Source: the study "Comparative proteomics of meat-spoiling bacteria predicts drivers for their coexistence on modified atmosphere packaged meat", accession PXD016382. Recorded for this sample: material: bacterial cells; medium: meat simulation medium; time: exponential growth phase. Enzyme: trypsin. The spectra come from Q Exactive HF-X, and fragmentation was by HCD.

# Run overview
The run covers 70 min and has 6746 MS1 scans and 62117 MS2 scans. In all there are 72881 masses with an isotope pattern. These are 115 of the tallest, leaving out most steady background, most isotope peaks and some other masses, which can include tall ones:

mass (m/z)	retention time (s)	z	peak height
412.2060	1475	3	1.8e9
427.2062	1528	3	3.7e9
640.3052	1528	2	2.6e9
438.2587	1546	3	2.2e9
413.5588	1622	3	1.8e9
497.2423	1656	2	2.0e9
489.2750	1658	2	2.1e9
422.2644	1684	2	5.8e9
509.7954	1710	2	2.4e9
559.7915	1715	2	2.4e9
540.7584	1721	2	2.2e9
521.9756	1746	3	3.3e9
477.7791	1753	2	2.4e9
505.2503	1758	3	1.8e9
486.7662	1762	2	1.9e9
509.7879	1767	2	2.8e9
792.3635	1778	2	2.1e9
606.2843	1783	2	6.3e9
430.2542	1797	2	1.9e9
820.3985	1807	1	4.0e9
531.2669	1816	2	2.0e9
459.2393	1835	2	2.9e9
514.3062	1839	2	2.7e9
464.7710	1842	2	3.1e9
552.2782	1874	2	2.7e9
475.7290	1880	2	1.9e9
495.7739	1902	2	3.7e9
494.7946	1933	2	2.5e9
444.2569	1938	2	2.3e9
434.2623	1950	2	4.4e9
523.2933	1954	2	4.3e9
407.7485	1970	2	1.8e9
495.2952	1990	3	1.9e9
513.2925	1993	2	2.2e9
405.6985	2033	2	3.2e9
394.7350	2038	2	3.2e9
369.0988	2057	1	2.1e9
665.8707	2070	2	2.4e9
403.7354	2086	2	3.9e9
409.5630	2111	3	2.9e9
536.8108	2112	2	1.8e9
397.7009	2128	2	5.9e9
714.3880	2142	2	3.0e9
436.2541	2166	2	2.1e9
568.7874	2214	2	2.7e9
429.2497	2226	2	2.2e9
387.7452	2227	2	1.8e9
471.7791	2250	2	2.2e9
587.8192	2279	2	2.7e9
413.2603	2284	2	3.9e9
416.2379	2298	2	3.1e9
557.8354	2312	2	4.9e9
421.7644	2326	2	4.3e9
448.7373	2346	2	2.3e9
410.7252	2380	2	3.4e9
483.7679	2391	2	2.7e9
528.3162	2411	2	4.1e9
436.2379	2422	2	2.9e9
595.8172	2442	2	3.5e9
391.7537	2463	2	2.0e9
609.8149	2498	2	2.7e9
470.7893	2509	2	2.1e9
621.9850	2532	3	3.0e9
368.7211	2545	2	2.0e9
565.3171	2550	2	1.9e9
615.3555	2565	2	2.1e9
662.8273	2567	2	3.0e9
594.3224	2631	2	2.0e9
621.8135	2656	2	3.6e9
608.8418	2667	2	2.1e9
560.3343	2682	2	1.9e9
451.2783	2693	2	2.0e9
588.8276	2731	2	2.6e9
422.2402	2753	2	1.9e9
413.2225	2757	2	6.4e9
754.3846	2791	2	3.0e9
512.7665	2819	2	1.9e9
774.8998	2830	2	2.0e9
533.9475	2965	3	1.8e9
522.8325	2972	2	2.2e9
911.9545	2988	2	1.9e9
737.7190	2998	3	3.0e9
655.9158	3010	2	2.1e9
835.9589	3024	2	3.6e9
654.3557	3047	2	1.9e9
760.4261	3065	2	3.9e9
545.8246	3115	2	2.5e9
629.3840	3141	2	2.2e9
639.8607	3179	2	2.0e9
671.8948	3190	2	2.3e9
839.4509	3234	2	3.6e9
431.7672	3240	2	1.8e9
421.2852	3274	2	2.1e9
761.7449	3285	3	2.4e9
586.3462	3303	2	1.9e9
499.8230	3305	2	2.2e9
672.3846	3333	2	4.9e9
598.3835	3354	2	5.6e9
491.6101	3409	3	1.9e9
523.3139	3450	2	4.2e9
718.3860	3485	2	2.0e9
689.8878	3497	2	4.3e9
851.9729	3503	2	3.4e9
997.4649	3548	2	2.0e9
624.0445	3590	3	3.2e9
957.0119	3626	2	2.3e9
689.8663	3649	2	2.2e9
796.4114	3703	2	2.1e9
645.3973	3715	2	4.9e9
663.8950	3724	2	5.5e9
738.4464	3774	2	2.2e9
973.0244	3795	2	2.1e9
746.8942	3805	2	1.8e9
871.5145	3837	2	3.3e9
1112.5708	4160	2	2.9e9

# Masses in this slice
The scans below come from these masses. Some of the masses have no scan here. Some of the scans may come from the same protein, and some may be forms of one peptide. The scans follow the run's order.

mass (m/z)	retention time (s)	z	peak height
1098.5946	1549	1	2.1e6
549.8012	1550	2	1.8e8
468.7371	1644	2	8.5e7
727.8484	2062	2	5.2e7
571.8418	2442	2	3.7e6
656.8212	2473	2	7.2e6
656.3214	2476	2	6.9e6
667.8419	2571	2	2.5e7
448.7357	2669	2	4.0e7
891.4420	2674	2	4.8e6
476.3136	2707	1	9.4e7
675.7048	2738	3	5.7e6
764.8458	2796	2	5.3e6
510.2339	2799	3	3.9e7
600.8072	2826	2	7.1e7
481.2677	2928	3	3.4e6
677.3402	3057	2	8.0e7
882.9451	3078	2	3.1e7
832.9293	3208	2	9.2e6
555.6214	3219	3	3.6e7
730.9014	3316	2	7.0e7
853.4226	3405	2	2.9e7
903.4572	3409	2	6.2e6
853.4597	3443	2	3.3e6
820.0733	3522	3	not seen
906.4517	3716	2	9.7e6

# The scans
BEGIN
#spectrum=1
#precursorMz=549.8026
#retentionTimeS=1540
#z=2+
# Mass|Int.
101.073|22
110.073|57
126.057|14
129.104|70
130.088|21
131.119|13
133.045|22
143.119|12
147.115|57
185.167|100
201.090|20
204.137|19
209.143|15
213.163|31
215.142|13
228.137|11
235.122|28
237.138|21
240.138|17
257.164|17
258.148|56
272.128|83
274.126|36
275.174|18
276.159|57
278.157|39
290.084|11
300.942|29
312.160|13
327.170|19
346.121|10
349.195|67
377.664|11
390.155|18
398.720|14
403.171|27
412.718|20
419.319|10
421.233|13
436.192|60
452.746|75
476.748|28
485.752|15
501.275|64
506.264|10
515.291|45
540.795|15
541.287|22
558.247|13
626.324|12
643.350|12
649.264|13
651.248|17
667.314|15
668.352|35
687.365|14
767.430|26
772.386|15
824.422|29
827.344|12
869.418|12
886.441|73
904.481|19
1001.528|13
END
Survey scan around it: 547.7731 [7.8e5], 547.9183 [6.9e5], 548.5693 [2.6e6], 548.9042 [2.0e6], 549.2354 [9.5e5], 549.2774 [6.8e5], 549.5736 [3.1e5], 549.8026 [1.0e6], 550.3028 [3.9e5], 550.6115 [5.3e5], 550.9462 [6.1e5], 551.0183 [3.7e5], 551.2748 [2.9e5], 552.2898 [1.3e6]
Interpretation: VINEQPEAAK (confidence 99%)
Ions assigned: imm Q = 101.073, y1-H2O = 129.104, y1-NH3 = 130.088, y1 = 147.115, a2 = 185.167, b2 = 213.163, y5++ = 258.148, int(EAA) = 272.128, y5 = 515.291, precursor-H2O++ = 540.795, precursor-NH3++ = 541.287, y6-NH3 = 626.324, y6 = 643.350, y7 = 772.386, y8-NH3 = 869.418, y8 = 886.441

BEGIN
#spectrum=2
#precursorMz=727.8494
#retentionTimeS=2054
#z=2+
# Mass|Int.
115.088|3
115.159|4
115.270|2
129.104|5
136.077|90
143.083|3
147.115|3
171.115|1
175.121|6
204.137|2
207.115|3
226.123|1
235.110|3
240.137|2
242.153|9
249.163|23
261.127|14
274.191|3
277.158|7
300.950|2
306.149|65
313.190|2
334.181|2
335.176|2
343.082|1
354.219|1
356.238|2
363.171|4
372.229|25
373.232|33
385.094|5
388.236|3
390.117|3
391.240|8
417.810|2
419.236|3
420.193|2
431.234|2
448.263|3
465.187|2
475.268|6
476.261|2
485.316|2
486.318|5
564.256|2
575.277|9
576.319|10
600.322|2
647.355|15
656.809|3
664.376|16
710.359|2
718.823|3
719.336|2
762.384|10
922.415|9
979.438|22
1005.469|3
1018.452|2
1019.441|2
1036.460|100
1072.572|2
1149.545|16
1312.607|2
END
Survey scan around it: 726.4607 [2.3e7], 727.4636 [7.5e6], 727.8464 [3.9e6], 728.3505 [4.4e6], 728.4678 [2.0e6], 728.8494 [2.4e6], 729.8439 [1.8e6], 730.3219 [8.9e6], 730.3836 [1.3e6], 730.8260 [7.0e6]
Interpretation: AAYIGGC[Carbamidomethyl]DATSNVR (confidence 99%)
Ions assigned: a2 = 115.088, imm Y = 136.077, b2 = 143.083, int(IG) = 171.115, y1 = 175.121, int(AY-CO) = 207.115, int(AY) = 235.110, int(YI-CO) = 249.163, y2 = 274.191, int(YI) = 277.158, b3 = 306.149, int(YIG) = 334.181, y3 = 388.236, a4 = 391.240, b4 = 419.236, a5 = 448.263, y4 = 475.268, b5 = 476.261, y11++ = 575.277, y5 = 576.319, y6 = 647.355, y12++ = 656.809, precursor-NH3++ = 719.336, y7 = 762.384, y8 = 922.415, y9 = 979.438, y10-H2O = 1018.452, y10-NH3 = 1019.441, y10 = 1036.460, y11 = 1149.545, y12 = 1312.607

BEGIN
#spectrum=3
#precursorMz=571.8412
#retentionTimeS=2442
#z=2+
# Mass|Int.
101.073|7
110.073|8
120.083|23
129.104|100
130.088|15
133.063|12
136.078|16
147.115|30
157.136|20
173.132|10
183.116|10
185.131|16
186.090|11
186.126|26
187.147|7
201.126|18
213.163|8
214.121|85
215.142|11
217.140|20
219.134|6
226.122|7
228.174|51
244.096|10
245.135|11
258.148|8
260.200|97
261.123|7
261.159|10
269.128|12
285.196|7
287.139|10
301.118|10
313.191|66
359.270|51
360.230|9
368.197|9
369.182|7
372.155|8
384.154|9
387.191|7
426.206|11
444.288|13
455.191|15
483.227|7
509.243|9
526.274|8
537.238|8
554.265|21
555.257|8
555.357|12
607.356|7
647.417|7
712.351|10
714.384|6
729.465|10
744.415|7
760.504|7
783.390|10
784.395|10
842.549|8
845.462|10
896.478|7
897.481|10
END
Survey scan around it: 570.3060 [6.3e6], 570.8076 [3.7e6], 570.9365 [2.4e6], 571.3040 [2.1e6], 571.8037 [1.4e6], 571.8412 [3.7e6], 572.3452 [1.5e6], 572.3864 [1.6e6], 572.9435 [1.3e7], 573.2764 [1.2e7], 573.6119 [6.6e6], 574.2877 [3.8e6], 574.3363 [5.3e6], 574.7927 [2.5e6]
Interpretation: ALLTHYPSIK (confidence 99%)
Ions assigned: imm H = 110.073, y1-H2O = 129.104, y1-NH3 = 130.088, imm Y = 136.078, y1 = 147.115, a2 = 157.136, b2 = 185.131, y2 = 260.200, y4 = 444.288, y5 = 607.356, y6 = 744.415, y7 = 845.462

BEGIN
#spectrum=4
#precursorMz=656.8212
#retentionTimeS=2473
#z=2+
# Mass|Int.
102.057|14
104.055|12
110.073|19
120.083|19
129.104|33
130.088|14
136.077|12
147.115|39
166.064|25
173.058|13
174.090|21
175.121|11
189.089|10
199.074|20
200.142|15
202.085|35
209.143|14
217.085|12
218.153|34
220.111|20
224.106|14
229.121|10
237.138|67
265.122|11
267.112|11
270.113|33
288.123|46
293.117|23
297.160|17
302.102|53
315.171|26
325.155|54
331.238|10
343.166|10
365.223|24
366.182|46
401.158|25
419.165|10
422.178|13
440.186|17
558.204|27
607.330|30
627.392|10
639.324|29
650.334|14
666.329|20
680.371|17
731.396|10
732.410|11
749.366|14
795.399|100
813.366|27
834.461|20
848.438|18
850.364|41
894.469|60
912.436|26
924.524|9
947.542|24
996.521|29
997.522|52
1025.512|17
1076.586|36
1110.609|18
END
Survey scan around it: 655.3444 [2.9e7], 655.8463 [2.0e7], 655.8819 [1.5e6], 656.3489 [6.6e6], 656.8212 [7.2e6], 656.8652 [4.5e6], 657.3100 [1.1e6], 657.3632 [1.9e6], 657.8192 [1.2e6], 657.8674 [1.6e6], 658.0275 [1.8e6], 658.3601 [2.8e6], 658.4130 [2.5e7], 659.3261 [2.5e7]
Interpretation: ESAMVN[Deamidated]GYELAK (confidence 99%)
Ions assigned: a1 = 102.057, imm M = 104.055, y1-H2O = 129.104, y1-NH3 = 130.088, imm Y = 136.077, y1 = 147.115, a2 = 189.089, b2-H2O = 199.074, y2-H2O = 200.142, b2 = 217.085, y2 = 218.153, b3-H2O = 270.113, b3 = 288.123, y3 = 331.238, b4-H2O = 401.158, b4 = 419.165, y6 = 680.371, y7 = 795.399, y8 = 894.469, y9 = 1025.512

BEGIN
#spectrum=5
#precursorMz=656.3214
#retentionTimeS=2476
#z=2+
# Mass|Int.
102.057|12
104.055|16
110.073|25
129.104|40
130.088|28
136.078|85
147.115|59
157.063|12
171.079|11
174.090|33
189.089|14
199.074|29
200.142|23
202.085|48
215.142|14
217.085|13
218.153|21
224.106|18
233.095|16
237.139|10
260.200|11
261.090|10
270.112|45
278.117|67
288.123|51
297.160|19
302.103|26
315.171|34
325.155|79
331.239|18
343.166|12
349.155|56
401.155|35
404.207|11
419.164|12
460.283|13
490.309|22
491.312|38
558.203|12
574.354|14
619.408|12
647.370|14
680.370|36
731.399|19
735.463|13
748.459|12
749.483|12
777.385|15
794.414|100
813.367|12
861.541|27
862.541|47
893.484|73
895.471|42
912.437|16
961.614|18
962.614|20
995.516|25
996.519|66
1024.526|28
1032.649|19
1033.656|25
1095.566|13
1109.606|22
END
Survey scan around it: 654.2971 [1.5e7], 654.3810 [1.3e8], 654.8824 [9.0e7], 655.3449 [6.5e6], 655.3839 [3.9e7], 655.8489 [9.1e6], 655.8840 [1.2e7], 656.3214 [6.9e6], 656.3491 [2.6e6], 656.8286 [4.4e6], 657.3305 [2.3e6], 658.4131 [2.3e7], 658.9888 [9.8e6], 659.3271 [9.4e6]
Against scan 4, this peptide measures about 1.00 Da lighter. Shared peaks include that scan's b2, b3, b4, y1, y2, y3 and y6. Moved by the same mass: scan 4's y7 to 794.414, y8 to 893.484, y9 to 1024.526.
Interpretation: ESAMVNGYELAK (confidence 90%)
Ions assigned: a1 = 102.057, imm M = 104.055, y1-H2O = 129.104, y1-NH3 = 130.088, imm Y = 136.078, y1 = 147.115, a2 = 189.089, b2-H2O = 199.074, y2-H2O = 200.142, b2 = 217.085, y2 = 218.153, b3-H2O = 270.112, b3 = 288.123, y3 = 331.239, b4-H2O = 401.155, b4 = 419.164, y4 = 460.283, y6 = 680.370, y7-NH3 = 777.385, y7 = 794.414, y8 = 893.484, y9 = 1024.526, y10 = 1095.566

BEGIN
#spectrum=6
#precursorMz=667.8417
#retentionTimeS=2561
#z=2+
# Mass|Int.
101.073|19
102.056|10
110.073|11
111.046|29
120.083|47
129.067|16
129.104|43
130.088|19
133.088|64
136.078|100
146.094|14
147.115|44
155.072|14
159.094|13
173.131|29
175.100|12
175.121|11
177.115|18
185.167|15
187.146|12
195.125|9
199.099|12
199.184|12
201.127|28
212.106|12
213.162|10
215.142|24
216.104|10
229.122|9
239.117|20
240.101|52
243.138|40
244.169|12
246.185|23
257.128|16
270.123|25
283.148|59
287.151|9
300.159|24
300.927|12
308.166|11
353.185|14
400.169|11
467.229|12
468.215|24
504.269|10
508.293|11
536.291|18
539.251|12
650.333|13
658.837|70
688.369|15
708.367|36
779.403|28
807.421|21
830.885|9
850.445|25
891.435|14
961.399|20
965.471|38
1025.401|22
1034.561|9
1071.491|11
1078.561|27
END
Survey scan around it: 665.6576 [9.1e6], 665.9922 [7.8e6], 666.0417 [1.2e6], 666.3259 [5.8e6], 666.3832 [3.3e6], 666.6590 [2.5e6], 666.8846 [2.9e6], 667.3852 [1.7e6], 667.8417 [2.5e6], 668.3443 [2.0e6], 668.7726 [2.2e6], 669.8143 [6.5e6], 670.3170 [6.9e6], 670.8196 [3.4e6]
Interpretation: QQLDAAGFEEVK (confidence 99%)
Ions assigned: a1 = 101.073, imm E = 102.056, imm F = 120.083, y1-H2O = 129.104, y1-NH3 = 130.088, y1 = 147.115, b2-H2O = 239.117, b2-NH3 = 240.101, y2 = 246.185, b2 = 257.128, int(LDA) = 300.159, b3-NH3 = 353.185, b4-H2O = 467.229, b4-NH3 = 468.215, y4 = 504.269, b5-NH3 = 539.251, precursor-H2O++ = 658.837, y6 = 708.367, y7 = 779.403, y8 = 850.445, y9 = 965.471, b10-H2O = 1071.491, y10 = 1078.561

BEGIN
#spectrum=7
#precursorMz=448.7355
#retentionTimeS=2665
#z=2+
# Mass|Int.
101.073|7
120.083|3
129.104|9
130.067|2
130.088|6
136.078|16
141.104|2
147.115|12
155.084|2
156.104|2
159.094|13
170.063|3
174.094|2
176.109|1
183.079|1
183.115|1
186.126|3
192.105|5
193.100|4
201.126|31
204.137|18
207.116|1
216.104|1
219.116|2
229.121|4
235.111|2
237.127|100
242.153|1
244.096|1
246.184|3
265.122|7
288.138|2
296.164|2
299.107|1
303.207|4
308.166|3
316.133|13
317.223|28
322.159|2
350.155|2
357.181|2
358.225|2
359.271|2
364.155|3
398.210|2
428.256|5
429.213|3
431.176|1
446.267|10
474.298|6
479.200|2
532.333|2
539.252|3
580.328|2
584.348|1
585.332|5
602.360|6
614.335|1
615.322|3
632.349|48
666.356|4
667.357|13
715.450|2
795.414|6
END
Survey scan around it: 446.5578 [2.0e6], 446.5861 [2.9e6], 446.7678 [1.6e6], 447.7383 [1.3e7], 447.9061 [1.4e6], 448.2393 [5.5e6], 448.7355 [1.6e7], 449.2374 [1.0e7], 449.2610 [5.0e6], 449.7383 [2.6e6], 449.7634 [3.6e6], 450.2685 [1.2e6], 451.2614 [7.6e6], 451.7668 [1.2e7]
Interpretation: TYWELGK (confidence 99%)
Ions assigned: y1-H2O = 129.104, y1-NH3 = 130.088, imm Y = 136.078, y1 = 147.115, imm W = 159.094, y2-H2O = 186.126, y2 = 204.137, a2 = 237.127, b2 = 265.122, int(WE-CO) = 288.138, y5-NH3++ = 308.166, int(WE) = 316.133, y3 = 317.223, int(YW-CO) = 322.159, int(YW) = 350.155, y6++ = 398.210, y4-H2O = 428.256, y4 = 446.267, int(YWE) = 479.200, y5-H2O = 614.335, y5-NH3 = 615.322, y5 = 632.349, y6 = 795.414

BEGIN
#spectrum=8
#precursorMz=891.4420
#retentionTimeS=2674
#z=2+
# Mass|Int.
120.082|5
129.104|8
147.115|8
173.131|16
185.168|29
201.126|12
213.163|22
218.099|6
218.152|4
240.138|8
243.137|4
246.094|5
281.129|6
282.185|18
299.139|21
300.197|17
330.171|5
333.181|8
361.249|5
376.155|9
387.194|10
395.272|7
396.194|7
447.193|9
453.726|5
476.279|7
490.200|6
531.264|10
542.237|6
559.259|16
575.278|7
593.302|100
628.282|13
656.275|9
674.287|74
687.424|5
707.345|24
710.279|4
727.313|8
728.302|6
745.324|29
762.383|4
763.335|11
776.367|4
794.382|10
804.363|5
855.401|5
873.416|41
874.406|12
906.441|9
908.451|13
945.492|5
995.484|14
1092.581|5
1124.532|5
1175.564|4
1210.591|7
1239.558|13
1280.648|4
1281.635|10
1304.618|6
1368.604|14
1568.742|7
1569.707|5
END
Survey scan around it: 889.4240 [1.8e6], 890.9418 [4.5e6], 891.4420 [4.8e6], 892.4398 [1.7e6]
Interpretation: LVSIEDESGEM[Oxidation]VDTIK via the M+1 peak (confidence 99%)
Ions assigned: y1-H2O = 129.104, y1 = 147.115, a2 = 185.168, b2 = 213.163, b3-H2O = 282.185, b3 = 300.197, int(SIE) = 330.171, y3 = 361.249, b4-H2O = 395.272, y4 = 476.279, y8 = 908.451, y9 = 995.484, y10 = 1124.532, y11-CH4SO = 1175.564, y11 = 1239.558, y12 = 1368.604

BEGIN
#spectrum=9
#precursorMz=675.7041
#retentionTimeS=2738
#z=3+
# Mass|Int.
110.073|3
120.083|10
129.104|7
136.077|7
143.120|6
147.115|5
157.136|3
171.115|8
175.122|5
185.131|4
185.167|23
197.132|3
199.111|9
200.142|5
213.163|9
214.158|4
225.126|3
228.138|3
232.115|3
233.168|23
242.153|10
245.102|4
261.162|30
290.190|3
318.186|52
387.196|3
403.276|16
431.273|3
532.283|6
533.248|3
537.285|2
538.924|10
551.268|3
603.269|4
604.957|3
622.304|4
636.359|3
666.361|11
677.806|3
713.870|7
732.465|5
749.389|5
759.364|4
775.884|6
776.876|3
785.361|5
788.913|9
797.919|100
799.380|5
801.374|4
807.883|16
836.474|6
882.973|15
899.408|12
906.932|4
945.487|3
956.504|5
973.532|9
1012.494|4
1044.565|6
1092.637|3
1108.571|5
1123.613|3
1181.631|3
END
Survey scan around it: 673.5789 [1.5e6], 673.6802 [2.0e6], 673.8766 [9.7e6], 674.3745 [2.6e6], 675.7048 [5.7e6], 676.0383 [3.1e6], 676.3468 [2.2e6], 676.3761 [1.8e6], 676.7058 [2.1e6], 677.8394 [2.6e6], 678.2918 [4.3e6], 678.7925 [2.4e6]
Interpretation: IFGIPASGTHAHSLVQAYR (confidence 99%)
Ions assigned: imm H = 110.073, imm F = 120.083, imm Y = 136.077, int(GI-CO) = 143.120, int(GI) = 171.115, y1 = 175.122, int(LV-CO) = 185.167, int(VQ-CO) = 200.142, int(LV) = 213.163, int(VQ) = 228.138, a2 = 233.168, b2 = 261.162, a3 = 290.190, b3 = 318.186, a4 = 403.276, b4 = 431.273, y4 = 537.285, int(PASGTH) = 551.268, y5 = 636.359, y13++ = 713.870, y14++ = 749.389, y15-H2O++ = 788.913, y15++ = 797.919, y7 = 836.474, y17++ = 882.973, y18++ = 956.504, y8 = 973.532, y9 = 1044.565, y10 = 1181.631

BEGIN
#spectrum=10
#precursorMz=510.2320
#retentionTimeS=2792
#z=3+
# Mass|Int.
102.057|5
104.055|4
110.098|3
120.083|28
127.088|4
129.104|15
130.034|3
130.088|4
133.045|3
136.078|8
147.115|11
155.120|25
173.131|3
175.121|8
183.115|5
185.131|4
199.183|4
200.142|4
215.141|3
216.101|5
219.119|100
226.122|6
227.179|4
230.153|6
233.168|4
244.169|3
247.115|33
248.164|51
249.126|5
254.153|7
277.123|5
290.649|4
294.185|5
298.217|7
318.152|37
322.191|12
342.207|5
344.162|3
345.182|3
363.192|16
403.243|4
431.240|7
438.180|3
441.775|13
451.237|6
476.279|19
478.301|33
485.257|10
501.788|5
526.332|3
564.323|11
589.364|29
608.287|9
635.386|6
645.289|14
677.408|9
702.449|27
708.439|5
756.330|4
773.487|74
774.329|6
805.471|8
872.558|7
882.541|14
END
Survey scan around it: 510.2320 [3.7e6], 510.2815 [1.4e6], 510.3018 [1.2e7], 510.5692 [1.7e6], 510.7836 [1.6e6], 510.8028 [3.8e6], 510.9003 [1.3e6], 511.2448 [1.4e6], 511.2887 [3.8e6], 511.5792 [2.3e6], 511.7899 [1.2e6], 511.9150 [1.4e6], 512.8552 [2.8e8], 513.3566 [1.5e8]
Interpretation: ADNHAVFEC[Carbamidomethyl]YFR (confidence 90%)
Ions assigned: imm E = 102.057, imm F = 120.083, imm C(cam) = 133.045, imm Y = 136.078, y1 = 175.121, y2 = 322.191, b4 = 438.180, y3 = 485.257, b6 = 608.287, y4 = 645.289, y5-H2O = 756.330, y5 = 774.329
Apparently also in the isolation window: M[Oxidation]VAILLDTK (2+, m/z 510.30): y1 = 147.115, b2 = 247.115, y2 = 248.164, b3 = 318.152, y3 = 363.192, b4 = 431.240, y4 = 476.279, y5 = 589.364, y6 = 702.449, y7 = 773.487, y8 = 872.558

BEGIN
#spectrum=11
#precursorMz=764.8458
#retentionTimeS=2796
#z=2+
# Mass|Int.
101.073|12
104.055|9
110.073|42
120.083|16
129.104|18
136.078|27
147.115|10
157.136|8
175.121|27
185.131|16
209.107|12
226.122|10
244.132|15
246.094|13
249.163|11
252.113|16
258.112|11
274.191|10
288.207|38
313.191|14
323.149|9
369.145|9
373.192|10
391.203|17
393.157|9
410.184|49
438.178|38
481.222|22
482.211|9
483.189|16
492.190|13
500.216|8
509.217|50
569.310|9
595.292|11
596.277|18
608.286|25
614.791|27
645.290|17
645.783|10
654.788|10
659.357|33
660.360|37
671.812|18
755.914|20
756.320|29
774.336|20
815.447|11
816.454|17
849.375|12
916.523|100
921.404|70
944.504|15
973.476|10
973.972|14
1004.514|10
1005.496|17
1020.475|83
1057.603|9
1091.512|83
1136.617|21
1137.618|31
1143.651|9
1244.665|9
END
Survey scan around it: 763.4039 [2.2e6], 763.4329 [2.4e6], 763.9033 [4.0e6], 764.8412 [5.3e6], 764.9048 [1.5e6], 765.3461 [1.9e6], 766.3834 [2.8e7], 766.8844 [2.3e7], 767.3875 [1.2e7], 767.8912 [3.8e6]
Same neutral mass as scan 10, in a different charge state and at about the same time. Shared peaks include scan 10's b4, b6, y1, y4 and y5.
Interpretation: ADNHAVFEC[Carbamidomethyl]YFR (confidence 99%)
Ions assigned: imm H = 110.073, imm F = 120.083, imm Y = 136.078, y1 = 175.121, int(HA) = 209.107, int(NH) = 252.113, int(NHA) = 323.149, a4 = 410.184, b4 = 438.178, a5 = 481.222, b5-NH3 = 492.190, b5 = 509.217, b6 = 608.286, y9++ = 614.791, y4 = 645.290, y10++ = 671.812, y5 = 774.336, y6 = 921.404, y7 = 1020.475, y8 = 1091.512

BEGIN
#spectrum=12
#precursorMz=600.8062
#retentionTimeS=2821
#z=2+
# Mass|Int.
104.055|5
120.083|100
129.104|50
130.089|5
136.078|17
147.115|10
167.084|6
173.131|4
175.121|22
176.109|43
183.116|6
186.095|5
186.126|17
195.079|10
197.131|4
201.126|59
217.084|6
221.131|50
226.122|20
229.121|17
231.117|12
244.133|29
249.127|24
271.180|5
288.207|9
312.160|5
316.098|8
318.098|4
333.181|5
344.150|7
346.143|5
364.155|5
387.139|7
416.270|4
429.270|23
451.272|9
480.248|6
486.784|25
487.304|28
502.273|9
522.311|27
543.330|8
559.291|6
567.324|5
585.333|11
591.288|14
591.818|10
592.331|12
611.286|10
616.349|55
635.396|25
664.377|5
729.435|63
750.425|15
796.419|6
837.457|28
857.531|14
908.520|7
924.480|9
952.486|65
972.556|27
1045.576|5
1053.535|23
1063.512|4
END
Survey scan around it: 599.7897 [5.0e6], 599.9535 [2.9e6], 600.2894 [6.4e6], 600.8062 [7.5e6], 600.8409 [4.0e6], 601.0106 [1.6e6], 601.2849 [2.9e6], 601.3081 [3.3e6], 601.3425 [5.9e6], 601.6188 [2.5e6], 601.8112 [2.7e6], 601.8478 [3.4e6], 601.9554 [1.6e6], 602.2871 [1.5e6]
Interpretation: FTDSDIAYLR (confidence 99%)
Ions assigned: imm F = 120.083, imm Y = 136.078, y1 = 175.121, a2 = 221.131, b2-H2O = 231.117, b2 = 249.127, y2-NH3 = 271.180, y2 = 288.207, int(DSD) = 318.098, b3-H2O = 346.143, b3 = 364.155, y3 = 451.272, y4 = 522.311, y5 = 635.396, y6 = 750.425, y7 = 837.457, y8 = 952.486, y9 = 1053.535

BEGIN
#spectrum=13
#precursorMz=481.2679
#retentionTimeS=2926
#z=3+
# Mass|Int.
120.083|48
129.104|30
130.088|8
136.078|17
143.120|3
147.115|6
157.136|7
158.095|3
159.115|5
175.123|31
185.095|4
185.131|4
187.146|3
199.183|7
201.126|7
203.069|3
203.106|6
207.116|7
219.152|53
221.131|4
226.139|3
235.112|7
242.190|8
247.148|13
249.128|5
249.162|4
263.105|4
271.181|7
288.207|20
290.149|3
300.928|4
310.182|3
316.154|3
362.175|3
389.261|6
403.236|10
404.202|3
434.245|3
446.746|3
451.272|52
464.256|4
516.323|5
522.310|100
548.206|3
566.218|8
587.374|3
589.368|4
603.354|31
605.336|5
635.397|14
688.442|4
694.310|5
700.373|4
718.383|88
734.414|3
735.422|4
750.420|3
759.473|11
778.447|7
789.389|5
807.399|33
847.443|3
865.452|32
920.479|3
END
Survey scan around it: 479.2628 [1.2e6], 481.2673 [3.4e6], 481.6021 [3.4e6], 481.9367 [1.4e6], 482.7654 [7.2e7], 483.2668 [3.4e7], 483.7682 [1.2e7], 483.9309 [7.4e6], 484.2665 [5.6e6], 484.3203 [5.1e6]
Relative to scan 12, the neutral mass is about 241.18 Da heavier. Recurring here: that scan's y1, y2, y3, y4, y5 and y6. Shifted by that mass: that scan's b3 to 605.336 (b5 here).
Interpretation: LKFTDSDIAYLR (confidence 99%)
Ions assigned: imm F = 120.083, imm Y = 136.078, int(IA-CO) = 157.136, y1-NH3 = 158.095, y1 = 175.123, int(IA) = 185.131, int(DS) = 203.069, int(AY-CO) = 207.116, int(FT-CO) = 221.131, y3++ = 226.139, int(AY) = 235.112, b2 = 242.190, int(FT) = 249.128, y2-NH3 = 271.181, y2 = 288.207, int(SDI) = 316.154, b3 = 389.261, b7++ = 404.202, y3-NH3 = 434.245, y3 = 451.272, y4 = 522.310, b5 = 605.336, y5 = 635.397, y6 = 750.420, b7-H2O = 789.389, b7 = 807.399, b8 = 920.479

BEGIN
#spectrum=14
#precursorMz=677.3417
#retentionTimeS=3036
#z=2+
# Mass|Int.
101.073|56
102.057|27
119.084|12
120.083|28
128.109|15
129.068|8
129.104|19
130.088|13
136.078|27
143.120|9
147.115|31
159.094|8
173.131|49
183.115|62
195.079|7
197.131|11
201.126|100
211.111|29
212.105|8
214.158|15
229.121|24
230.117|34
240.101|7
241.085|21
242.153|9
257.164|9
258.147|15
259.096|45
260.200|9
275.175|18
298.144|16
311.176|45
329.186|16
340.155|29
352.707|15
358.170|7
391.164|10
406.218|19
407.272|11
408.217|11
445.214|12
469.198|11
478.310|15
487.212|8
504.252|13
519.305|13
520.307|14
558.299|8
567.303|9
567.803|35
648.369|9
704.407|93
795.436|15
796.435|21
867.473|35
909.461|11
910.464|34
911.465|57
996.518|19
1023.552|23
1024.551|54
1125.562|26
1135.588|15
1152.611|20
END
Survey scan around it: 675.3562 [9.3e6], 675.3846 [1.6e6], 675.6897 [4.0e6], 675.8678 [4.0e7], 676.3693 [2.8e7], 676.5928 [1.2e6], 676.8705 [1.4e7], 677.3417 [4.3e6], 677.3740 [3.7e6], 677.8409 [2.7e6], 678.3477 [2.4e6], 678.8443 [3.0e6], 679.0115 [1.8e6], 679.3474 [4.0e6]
Interpretation: EVEEYPEAFLK (confidence 99%)
Ions assigned: a1 = 102.057, imm F = 120.083, y1-H2O = 129.104, y1-NH3 = 130.088, imm Y = 136.078, y1 = 147.115, a2 = 201.126, b2-H2O = 211.111, b2 = 229.121, y2 = 260.200, int(PEA) = 298.144, b3-H2O = 340.155, y6++ = 352.707, b3 = 358.170, y3 = 407.272, int(PEAF) = 445.214, b4-H2O = 469.198, y4 = 478.310, b4 = 487.212, int(PEAFL) = 558.299, y6 = 704.407, y7 = 867.473, y8 = 996.518, y9 = 1125.562
Apparently also in the isolation window: VTQIDFQLMQK (2+, m/z 675.87): y2 = 275.175, b3 = 329.186, y3 = 406.218, y4 = 519.305, y7 = 909.461

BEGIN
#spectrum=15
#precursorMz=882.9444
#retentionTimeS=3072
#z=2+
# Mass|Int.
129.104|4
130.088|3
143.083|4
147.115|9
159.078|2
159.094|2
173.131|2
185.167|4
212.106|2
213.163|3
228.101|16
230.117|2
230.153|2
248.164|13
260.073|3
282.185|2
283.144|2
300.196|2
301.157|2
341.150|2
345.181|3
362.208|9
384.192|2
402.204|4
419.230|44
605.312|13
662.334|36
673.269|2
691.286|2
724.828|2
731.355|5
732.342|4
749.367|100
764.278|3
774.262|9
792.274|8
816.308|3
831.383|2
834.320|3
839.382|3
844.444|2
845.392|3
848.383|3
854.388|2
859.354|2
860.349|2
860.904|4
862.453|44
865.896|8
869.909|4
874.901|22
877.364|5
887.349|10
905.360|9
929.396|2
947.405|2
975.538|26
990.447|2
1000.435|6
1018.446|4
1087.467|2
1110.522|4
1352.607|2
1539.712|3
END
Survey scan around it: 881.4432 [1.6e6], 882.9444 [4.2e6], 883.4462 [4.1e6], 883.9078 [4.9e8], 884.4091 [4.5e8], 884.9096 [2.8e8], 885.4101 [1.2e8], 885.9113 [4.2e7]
Interpretation: unidentified

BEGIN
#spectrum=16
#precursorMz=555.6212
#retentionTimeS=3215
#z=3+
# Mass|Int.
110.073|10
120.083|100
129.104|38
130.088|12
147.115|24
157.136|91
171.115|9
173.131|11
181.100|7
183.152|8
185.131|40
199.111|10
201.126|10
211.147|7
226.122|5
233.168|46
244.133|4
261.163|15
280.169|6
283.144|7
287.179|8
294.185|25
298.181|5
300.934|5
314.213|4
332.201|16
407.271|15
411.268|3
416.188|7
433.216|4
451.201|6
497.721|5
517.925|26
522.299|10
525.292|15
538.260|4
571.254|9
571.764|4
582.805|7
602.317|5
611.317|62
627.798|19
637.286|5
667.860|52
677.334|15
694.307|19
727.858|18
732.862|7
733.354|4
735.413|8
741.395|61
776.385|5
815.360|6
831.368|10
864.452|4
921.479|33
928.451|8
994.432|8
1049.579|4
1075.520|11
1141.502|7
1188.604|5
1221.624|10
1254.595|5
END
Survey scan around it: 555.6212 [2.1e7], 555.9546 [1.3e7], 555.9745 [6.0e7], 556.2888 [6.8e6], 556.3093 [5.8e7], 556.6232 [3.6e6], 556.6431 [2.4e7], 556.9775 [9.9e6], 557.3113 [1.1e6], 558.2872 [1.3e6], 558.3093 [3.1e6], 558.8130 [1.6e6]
Interpretation: LPTVLFYHGWGSC[Carbamidomethyl]K (confidence 99%)
Ions assigned: imm H = 110.073, imm F = 120.083, y1-H2O = 129.104, y1-NH3 = 130.088, y1 = 147.115, a2 = 183.152, b2 = 211.147, int(PTV-H2O) = 280.169, b3-H2O = 294.185, int(PTV) = 298.181, int(TVL) = 314.213, b4 = 411.268, y7++ = 416.188, y4 = 451.201, y8++ = 497.721, y13+++ = 517.925, y9++ = 571.254, y10++ = 627.798, y5 = 637.286, y11++ = 677.334, y6 = 694.307, y12++ = 727.858, y13++ = 776.385, y7 = 831.368, y8 = 994.432, y9 = 1141.502, y10 = 1254.595
Apparently also in the isolation window: ALFLGDKGENVDLFK (3+, m/z 555.98): b2 = 185.131, b3 = 332.201, y3 = 407.271, y4 = 522.299, y6 = 735.413, y7 = 864.452, y8 = 921.479, y9 = 1049.579, y11 = 1221.624

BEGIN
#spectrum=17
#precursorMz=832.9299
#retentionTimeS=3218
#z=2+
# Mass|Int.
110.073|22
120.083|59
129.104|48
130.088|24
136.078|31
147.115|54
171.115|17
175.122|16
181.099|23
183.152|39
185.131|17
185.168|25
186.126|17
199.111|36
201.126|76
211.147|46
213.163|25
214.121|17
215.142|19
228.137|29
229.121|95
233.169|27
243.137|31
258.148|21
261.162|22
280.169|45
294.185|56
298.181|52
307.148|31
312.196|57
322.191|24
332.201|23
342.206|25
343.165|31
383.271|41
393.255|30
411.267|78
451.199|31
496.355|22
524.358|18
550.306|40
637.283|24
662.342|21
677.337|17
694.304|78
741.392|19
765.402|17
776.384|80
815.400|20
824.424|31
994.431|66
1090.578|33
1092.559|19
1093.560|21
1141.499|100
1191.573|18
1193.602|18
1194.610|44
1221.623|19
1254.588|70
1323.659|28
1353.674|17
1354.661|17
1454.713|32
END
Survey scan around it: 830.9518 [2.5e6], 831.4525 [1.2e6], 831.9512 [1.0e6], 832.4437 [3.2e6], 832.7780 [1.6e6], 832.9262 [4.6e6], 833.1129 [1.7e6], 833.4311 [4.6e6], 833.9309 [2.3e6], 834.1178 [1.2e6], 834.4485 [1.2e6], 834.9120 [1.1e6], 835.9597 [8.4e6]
The same neutral mass as scan 16, in a different charge state and at about the same time. Shared peaks include scan 16's y4, y5, y6, y8, y9, y10, y11++ and y13++.
Interpretation: LPTVLFYHGWGSC[Carbamidomethyl]K (confidence 99%)
Ions assigned: imm H = 110.073, imm F = 120.083, y1-H2O = 129.104, y1-NH3 = 130.088, imm Y = 136.078, y1 = 147.115, int(PT-CO) = 171.115, int(PT-H2O) = 181.099, a2 = 183.152, int(VL-CO) = 185.168, int(PT) = 199.111, int(TV) = 201.126, b2 = 211.147, int(VL) = 213.163, int(LF-CO) = 233.169, int(LF) = 261.162, int(PTV-H2O) = 280.169, b3-H2O = 294.185, int(PTV) = 298.181, y2 = 307.148, b3 = 312.196, a4 = 383.271, b4-H2O = 393.255, b4 = 411.267, y4 = 451.199, a5 = 496.355, b5 = 524.358, y5 = 637.283, y11++ = 677.337, y6 = 694.304, y13++ = 776.384, precursor-NH3++ = 824.424, y8 = 994.431, y9 = 1141.499, y10 = 1254.588, y11 = 1353.674, y12 = 1454.713
Apparently also in the isolation window: DLLETTDTLSLEEGK (2+, m/z 832.43): b2 = 229.121, b3 = 342.206, y6 = 662.342, y10 = 1092.559, y11 = 1193.602

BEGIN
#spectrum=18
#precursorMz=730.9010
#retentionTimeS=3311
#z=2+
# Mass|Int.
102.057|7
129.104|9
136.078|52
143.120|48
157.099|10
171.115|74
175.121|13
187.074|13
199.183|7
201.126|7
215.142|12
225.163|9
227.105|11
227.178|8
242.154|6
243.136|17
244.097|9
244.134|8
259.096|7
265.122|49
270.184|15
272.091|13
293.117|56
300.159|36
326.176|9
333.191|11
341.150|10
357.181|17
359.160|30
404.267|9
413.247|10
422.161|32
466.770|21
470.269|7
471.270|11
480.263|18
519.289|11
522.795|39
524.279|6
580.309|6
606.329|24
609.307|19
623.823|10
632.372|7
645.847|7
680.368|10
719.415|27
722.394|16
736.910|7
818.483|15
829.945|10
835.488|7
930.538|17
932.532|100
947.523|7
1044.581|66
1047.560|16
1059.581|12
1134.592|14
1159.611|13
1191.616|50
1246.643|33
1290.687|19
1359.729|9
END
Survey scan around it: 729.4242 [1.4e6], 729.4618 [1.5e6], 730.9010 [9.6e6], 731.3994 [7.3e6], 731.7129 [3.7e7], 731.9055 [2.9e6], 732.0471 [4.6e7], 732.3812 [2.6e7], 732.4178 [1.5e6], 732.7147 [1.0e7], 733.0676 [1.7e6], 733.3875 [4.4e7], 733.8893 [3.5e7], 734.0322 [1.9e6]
Interpretation: AVVGSDPLLEFGTR (confidence 99%)
Ions assigned: imm E = 102.057, a2 = 143.120, b2 = 171.115, y1 = 175.121, int(VGS) = 244.134, b3 = 270.184, int(DPL) = 326.176, y3 = 333.191, int(VGSD) = 359.160, y8++ = 466.770, y4 = 480.263, y9++ = 524.279, y5 = 609.307, y12++ = 645.847, y6 = 722.394, y8 = 932.532, y9 = 1047.560, y10 = 1134.592, y11 = 1191.616, y12 = 1290.687

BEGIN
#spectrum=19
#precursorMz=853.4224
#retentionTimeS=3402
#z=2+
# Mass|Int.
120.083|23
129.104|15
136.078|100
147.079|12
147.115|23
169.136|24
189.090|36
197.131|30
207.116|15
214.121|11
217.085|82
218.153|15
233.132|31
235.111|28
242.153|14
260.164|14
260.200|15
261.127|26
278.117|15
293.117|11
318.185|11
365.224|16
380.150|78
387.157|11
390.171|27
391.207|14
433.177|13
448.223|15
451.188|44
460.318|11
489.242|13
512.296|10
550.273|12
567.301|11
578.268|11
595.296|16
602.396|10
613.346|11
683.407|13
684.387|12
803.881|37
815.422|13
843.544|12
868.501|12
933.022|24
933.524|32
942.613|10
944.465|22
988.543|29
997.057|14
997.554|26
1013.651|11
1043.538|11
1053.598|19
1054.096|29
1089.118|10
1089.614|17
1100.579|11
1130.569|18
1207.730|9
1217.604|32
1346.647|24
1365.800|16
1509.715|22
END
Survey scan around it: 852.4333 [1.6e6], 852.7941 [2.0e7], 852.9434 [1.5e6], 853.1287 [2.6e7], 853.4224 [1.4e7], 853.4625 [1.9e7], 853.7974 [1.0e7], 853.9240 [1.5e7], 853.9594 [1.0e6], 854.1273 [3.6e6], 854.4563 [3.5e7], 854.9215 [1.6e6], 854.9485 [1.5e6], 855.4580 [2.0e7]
Interpretation: VPYESSVEMATFFAK (confidence 99%)
Ions assigned: imm F = 120.083, y1-H2O = 129.104, imm Y = 136.078, y1 = 147.115, a2 = 169.136, b2 = 197.131, y2 = 218.153, y3 = 365.224, int(PYE) = 390.171, b4 = 489.242, y4 = 512.296, y5 = 613.346, y6 = 684.387, y14++ = 803.881, y7 = 815.422, y8 = 944.465, y9 = 1043.538, y10 = 1130.569, y11 = 1217.604, y12 = 1346.647, y13 = 1509.715
Apparently also in the isolation window: SEYALQEEQLGTGHAVLQAASLLK (3+, m/z 852.80): b2 = 217.085, y2 = 260.200, b3 = 380.150, b4 = 451.188, y4 = 460.318, y6 = 602.396, y8 = 843.544, y9 = 942.613, y10 = 1013.651, y12 = 1207.730, y14 = 1365.800

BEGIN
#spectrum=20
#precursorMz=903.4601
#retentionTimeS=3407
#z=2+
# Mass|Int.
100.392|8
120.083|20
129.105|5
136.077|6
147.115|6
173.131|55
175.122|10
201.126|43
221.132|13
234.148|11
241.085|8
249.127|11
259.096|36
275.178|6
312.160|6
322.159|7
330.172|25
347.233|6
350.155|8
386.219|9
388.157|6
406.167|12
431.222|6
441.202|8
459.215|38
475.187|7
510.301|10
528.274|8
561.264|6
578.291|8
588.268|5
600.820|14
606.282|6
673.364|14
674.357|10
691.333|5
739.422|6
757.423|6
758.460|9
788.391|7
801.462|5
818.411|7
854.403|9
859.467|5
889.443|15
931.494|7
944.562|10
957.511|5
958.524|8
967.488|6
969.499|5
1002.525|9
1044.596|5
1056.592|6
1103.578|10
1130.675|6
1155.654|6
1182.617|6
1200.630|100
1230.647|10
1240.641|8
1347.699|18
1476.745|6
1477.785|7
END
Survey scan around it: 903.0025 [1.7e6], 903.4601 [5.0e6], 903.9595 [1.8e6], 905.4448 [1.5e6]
Interpretation: SIEEFPTLTDYYISK (confidence 99%)
Ions assigned: imm F = 120.083, y1-H2O = 129.105, imm Y = 136.077, y1 = 147.115, a2 = 173.131, b2 = 201.126, y2 = 234.148, int(EE-H2O) = 241.085, int(EE) = 259.096, b3-H2O = 312.160, b3 = 330.172, y3 = 347.233, int(EEF-H2O) = 388.157, int(EEF) = 406.167, a4 = 431.222, b4-H2O = 441.202, b4 = 459.215, y4 = 510.301, int(PTLTD) = 528.274, a5 = 578.291, y10++ = 600.820, b5 = 606.282, y5 = 673.364, y11++ = 674.357, y6 = 788.391, y7 = 889.443, y8 = 1002.525, y9 = 1103.578, y10-H2O = 1182.617, y10 = 1200.630, y11 = 1347.699, y12 = 1476.745

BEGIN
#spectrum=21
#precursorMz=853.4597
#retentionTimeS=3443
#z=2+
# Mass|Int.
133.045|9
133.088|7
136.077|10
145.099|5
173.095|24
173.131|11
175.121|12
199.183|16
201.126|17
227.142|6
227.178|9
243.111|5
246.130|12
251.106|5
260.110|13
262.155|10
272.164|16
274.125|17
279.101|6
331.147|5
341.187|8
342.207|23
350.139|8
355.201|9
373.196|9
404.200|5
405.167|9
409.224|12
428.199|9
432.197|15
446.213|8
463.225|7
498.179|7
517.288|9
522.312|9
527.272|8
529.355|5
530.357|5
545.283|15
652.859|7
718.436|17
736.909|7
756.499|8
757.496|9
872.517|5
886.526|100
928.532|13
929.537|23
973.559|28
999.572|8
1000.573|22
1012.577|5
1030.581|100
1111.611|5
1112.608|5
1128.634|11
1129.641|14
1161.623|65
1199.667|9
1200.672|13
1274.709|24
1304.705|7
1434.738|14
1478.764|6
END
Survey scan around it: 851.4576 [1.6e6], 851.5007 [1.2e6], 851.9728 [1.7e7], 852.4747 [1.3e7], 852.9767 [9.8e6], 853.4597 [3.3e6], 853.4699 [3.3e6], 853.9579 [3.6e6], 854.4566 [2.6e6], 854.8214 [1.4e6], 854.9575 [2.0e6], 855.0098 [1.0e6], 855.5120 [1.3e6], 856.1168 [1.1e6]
Interpretation: TAVC[Carbamidomethyl]LMGSPAPVLFSR (confidence 90%)
Ions assigned: imm C(cam) = 133.045, a2 = 145.099, b2 = 173.095, y1 = 175.121, int(C[Carbamidomethyl]L-CO) = 246.130, int(VC[Carbamidomethyl]) = 260.110, y2 = 262.155, b3 = 272.164, int(C[Carbamidomethyl]L) = 274.125, int(AVC[Carbamidomethyl]) = 331.147, int(VC[Carbamidomethyl]L) = 373.196, a4 = 404.200, int(C[Carbamidomethyl]LM) = 405.167, y3 = 409.224, b4 = 432.197, a5 = 517.288, y4 = 522.312, b5-H2O = 527.272, b5 = 545.283, y6 = 718.436, y8 = 886.526, y9 = 973.559, y10-H2O = 1012.577, y10 = 1030.581, y11 = 1161.623, y12 = 1274.709, y13 = 1434.738
Apparently also in the isolation window: LLDYAQAGDNIGALLR (2+, m/z 851.97): b2 = 227.178, b3 = 342.207, y5 = 529.355, y9 = 928.532, y10 = 999.572

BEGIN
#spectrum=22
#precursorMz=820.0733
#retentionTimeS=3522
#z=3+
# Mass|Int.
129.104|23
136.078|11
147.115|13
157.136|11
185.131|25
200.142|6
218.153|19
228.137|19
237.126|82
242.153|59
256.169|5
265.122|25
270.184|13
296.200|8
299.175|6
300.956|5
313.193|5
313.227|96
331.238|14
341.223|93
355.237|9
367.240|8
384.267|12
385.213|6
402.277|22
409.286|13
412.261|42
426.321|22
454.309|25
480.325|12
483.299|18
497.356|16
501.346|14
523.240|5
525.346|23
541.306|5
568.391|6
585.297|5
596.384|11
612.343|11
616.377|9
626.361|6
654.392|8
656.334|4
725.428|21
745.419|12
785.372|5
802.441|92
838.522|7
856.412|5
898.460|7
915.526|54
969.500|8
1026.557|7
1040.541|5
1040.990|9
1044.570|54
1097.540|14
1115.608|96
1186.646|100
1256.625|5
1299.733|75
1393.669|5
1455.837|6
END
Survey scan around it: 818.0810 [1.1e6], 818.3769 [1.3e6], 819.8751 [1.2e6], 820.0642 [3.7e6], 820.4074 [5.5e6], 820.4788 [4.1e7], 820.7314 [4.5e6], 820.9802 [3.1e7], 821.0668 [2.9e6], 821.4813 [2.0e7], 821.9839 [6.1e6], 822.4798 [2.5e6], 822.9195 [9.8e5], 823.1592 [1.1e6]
Interpretation: TYLDDSWALHTDLYQINMMK (confidence 70%); anything else (confidence 30%)
Ions assigned: y1-H2O = 129.104, imm Y = 136.078, y1 = 147.115, a2 = 237.126, b2 = 265.122, y4 = 523.240, y8 = 1040.541, y17++ = 1040.990, y18++ = 1097.540, y10 = 1256.625, y11 = 1393.669

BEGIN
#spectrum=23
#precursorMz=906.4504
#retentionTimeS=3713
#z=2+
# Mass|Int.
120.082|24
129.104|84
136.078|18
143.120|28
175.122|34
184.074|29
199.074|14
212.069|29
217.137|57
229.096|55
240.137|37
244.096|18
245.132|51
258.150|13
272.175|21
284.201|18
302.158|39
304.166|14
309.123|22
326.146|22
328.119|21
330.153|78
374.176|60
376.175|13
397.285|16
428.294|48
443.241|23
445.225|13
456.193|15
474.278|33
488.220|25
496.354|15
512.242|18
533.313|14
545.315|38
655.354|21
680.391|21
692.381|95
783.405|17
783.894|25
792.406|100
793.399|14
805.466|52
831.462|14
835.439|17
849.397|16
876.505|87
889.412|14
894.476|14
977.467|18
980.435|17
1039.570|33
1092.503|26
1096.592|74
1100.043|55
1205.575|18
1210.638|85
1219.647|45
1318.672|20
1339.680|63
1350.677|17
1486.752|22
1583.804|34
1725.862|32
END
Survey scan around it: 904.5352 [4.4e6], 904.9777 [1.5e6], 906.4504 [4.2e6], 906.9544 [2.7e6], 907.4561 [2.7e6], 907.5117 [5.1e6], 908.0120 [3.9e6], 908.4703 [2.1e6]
Interpretation: NNPFENGYAIFAGLER (confidence 99%)
Ions assigned: imm F = 120.082, imm Y = 136.078, y1 = 175.122, b2-NH3 = 212.069, int(PF-CO) = 217.137, b2 = 229.096, int(EN) = 244.096, int(PF) = 245.132, y2 = 304.166, b3-NH3 = 309.123, b3 = 326.146, int(PFE) = 374.176, b4-NH3 = 456.193, y4 = 474.278, int(NPFE) = 488.220, y5 = 545.315, y6 = 692.381, y14-H2O++ = 783.405, y14-NH3++ = 783.894, y14++ = 792.406, y7 = 805.466, y8 = 876.505, y9 = 1039.570, y10 = 1096.592, y11 = 1210.638, y12 = 1339.680, y13 = 1486.752, y14 = 1583.804

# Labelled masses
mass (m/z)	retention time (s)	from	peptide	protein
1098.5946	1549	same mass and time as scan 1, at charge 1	VINEQPEAAK	Hydrolase (A0A5F0MCD3)
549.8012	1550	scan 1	VINEQPEAAK	Hydrolase (A0A5F0MCD3)
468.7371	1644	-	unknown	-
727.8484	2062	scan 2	AAYIGGC[Carbamidomethyl]DATSNVR	Nicotinate phosphoribosyltransferase (A0A2R7ZXR6)
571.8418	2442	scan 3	ALLTHYPSIK	Hydrolase (A0A5F0MCD3)
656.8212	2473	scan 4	ESAMVN[Deamidated]GYELAK	Hydrolase (A0A5F0MCD3)
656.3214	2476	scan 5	ESAMVNGYELAK	Hydrolase (A0A5F0MCD3)
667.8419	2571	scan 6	QQLDAAGFEEVK	Nicotinate phosphoribosyltransferase (A0A2R7ZXR6)
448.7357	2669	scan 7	TYWELGK	Nicotinate phosphoribosyltransferase (A0A2R7ZXR6)
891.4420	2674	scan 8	LVSIEDESGEM[Oxidation]VDTIK via the M+1 peak	Nicotinate phosphoribosyltransferase (A0A2R7ZXR6)
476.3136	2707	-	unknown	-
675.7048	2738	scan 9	IFGIPASGTHAHSLVQAYR	Nicotinate phosphoribosyltransferase (A0A2R7ZXR6)
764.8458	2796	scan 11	ADNHAVFEC[Carbamidomethyl]YFR	Nicotinate phosphoribosyltransferase (A0A2R7ZXR6)
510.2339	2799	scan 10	ADNHAVFEC[Carbamidomethyl]YFR	Nicotinate phosphoribosyltransferase (A0A2R7ZXR6)
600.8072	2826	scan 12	FTDSDIAYLR	Nicotinate phosphoribosyltransferase (A0A2R7ZXR6)
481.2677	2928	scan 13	LKFTDSDIAYLR	Nicotinate phosphoribosyltransferase (A0A2R7ZXR6)
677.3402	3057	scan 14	EVEEYPEAFLK	Nicotinate phosphoribosyltransferase (A0A2R7ZXR6)
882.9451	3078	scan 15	unknown	-
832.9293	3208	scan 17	LPTVLFYHGWGSC[Carbamidomethyl]K	Hydrolase (A0A5F0MCD3)
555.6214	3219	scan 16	LPTVLFYHGWGSC[Carbamidomethyl]K	Hydrolase (A0A5F0MCD3)
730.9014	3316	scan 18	AVVGSDPLLEFGTR	Nicotinate phosphoribosyltransferase (A0A2R7ZXR6)
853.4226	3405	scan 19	VPYESSVEMATFFAK	Hydrolase (A0A5F0MCD3)
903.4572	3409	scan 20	SIEEFPTLTDYYISK	Hydrolase (A0A5F0MCD3)
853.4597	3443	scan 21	TAVC[Carbamidomethyl]LMGSPAPVLFSR	Hydrolase (A0A5F0MCD3)
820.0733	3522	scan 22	TYLDDSWALHTDLYQINMMK (uncertain)	Nicotinate phosphoribosyltransferase (A0A2R7ZXR6), if the peptide is right
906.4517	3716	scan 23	NNPFENGYAIFAGLER	Nicotinate phosphoribosyltransferase (A0A2R7ZXR6)

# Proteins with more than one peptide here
- Scans 1, 3, 4, 5, 16, 17, 19, 20 and 21: 7 peptides of Hydrolase (CKN69_10675, A0A5F0MCD3). These scans cover residues 27-52, 88-102, 124-149, 214-223 and 237-251 of its 253 residues.
- Scans 2, 6, 7, 8, 9, 10, 11, 12, 13, 14, 18 and 23: 11 peptides of Nicotinate phosphoribosyltransferase (CKN69_00225, A0A2R7ZXR6). These scans cover residues 24-58, 66-88, 150-163, 177-190, 194-212, 277-288 and 334-349 of its 492 residues. Scan 22 may belong here too.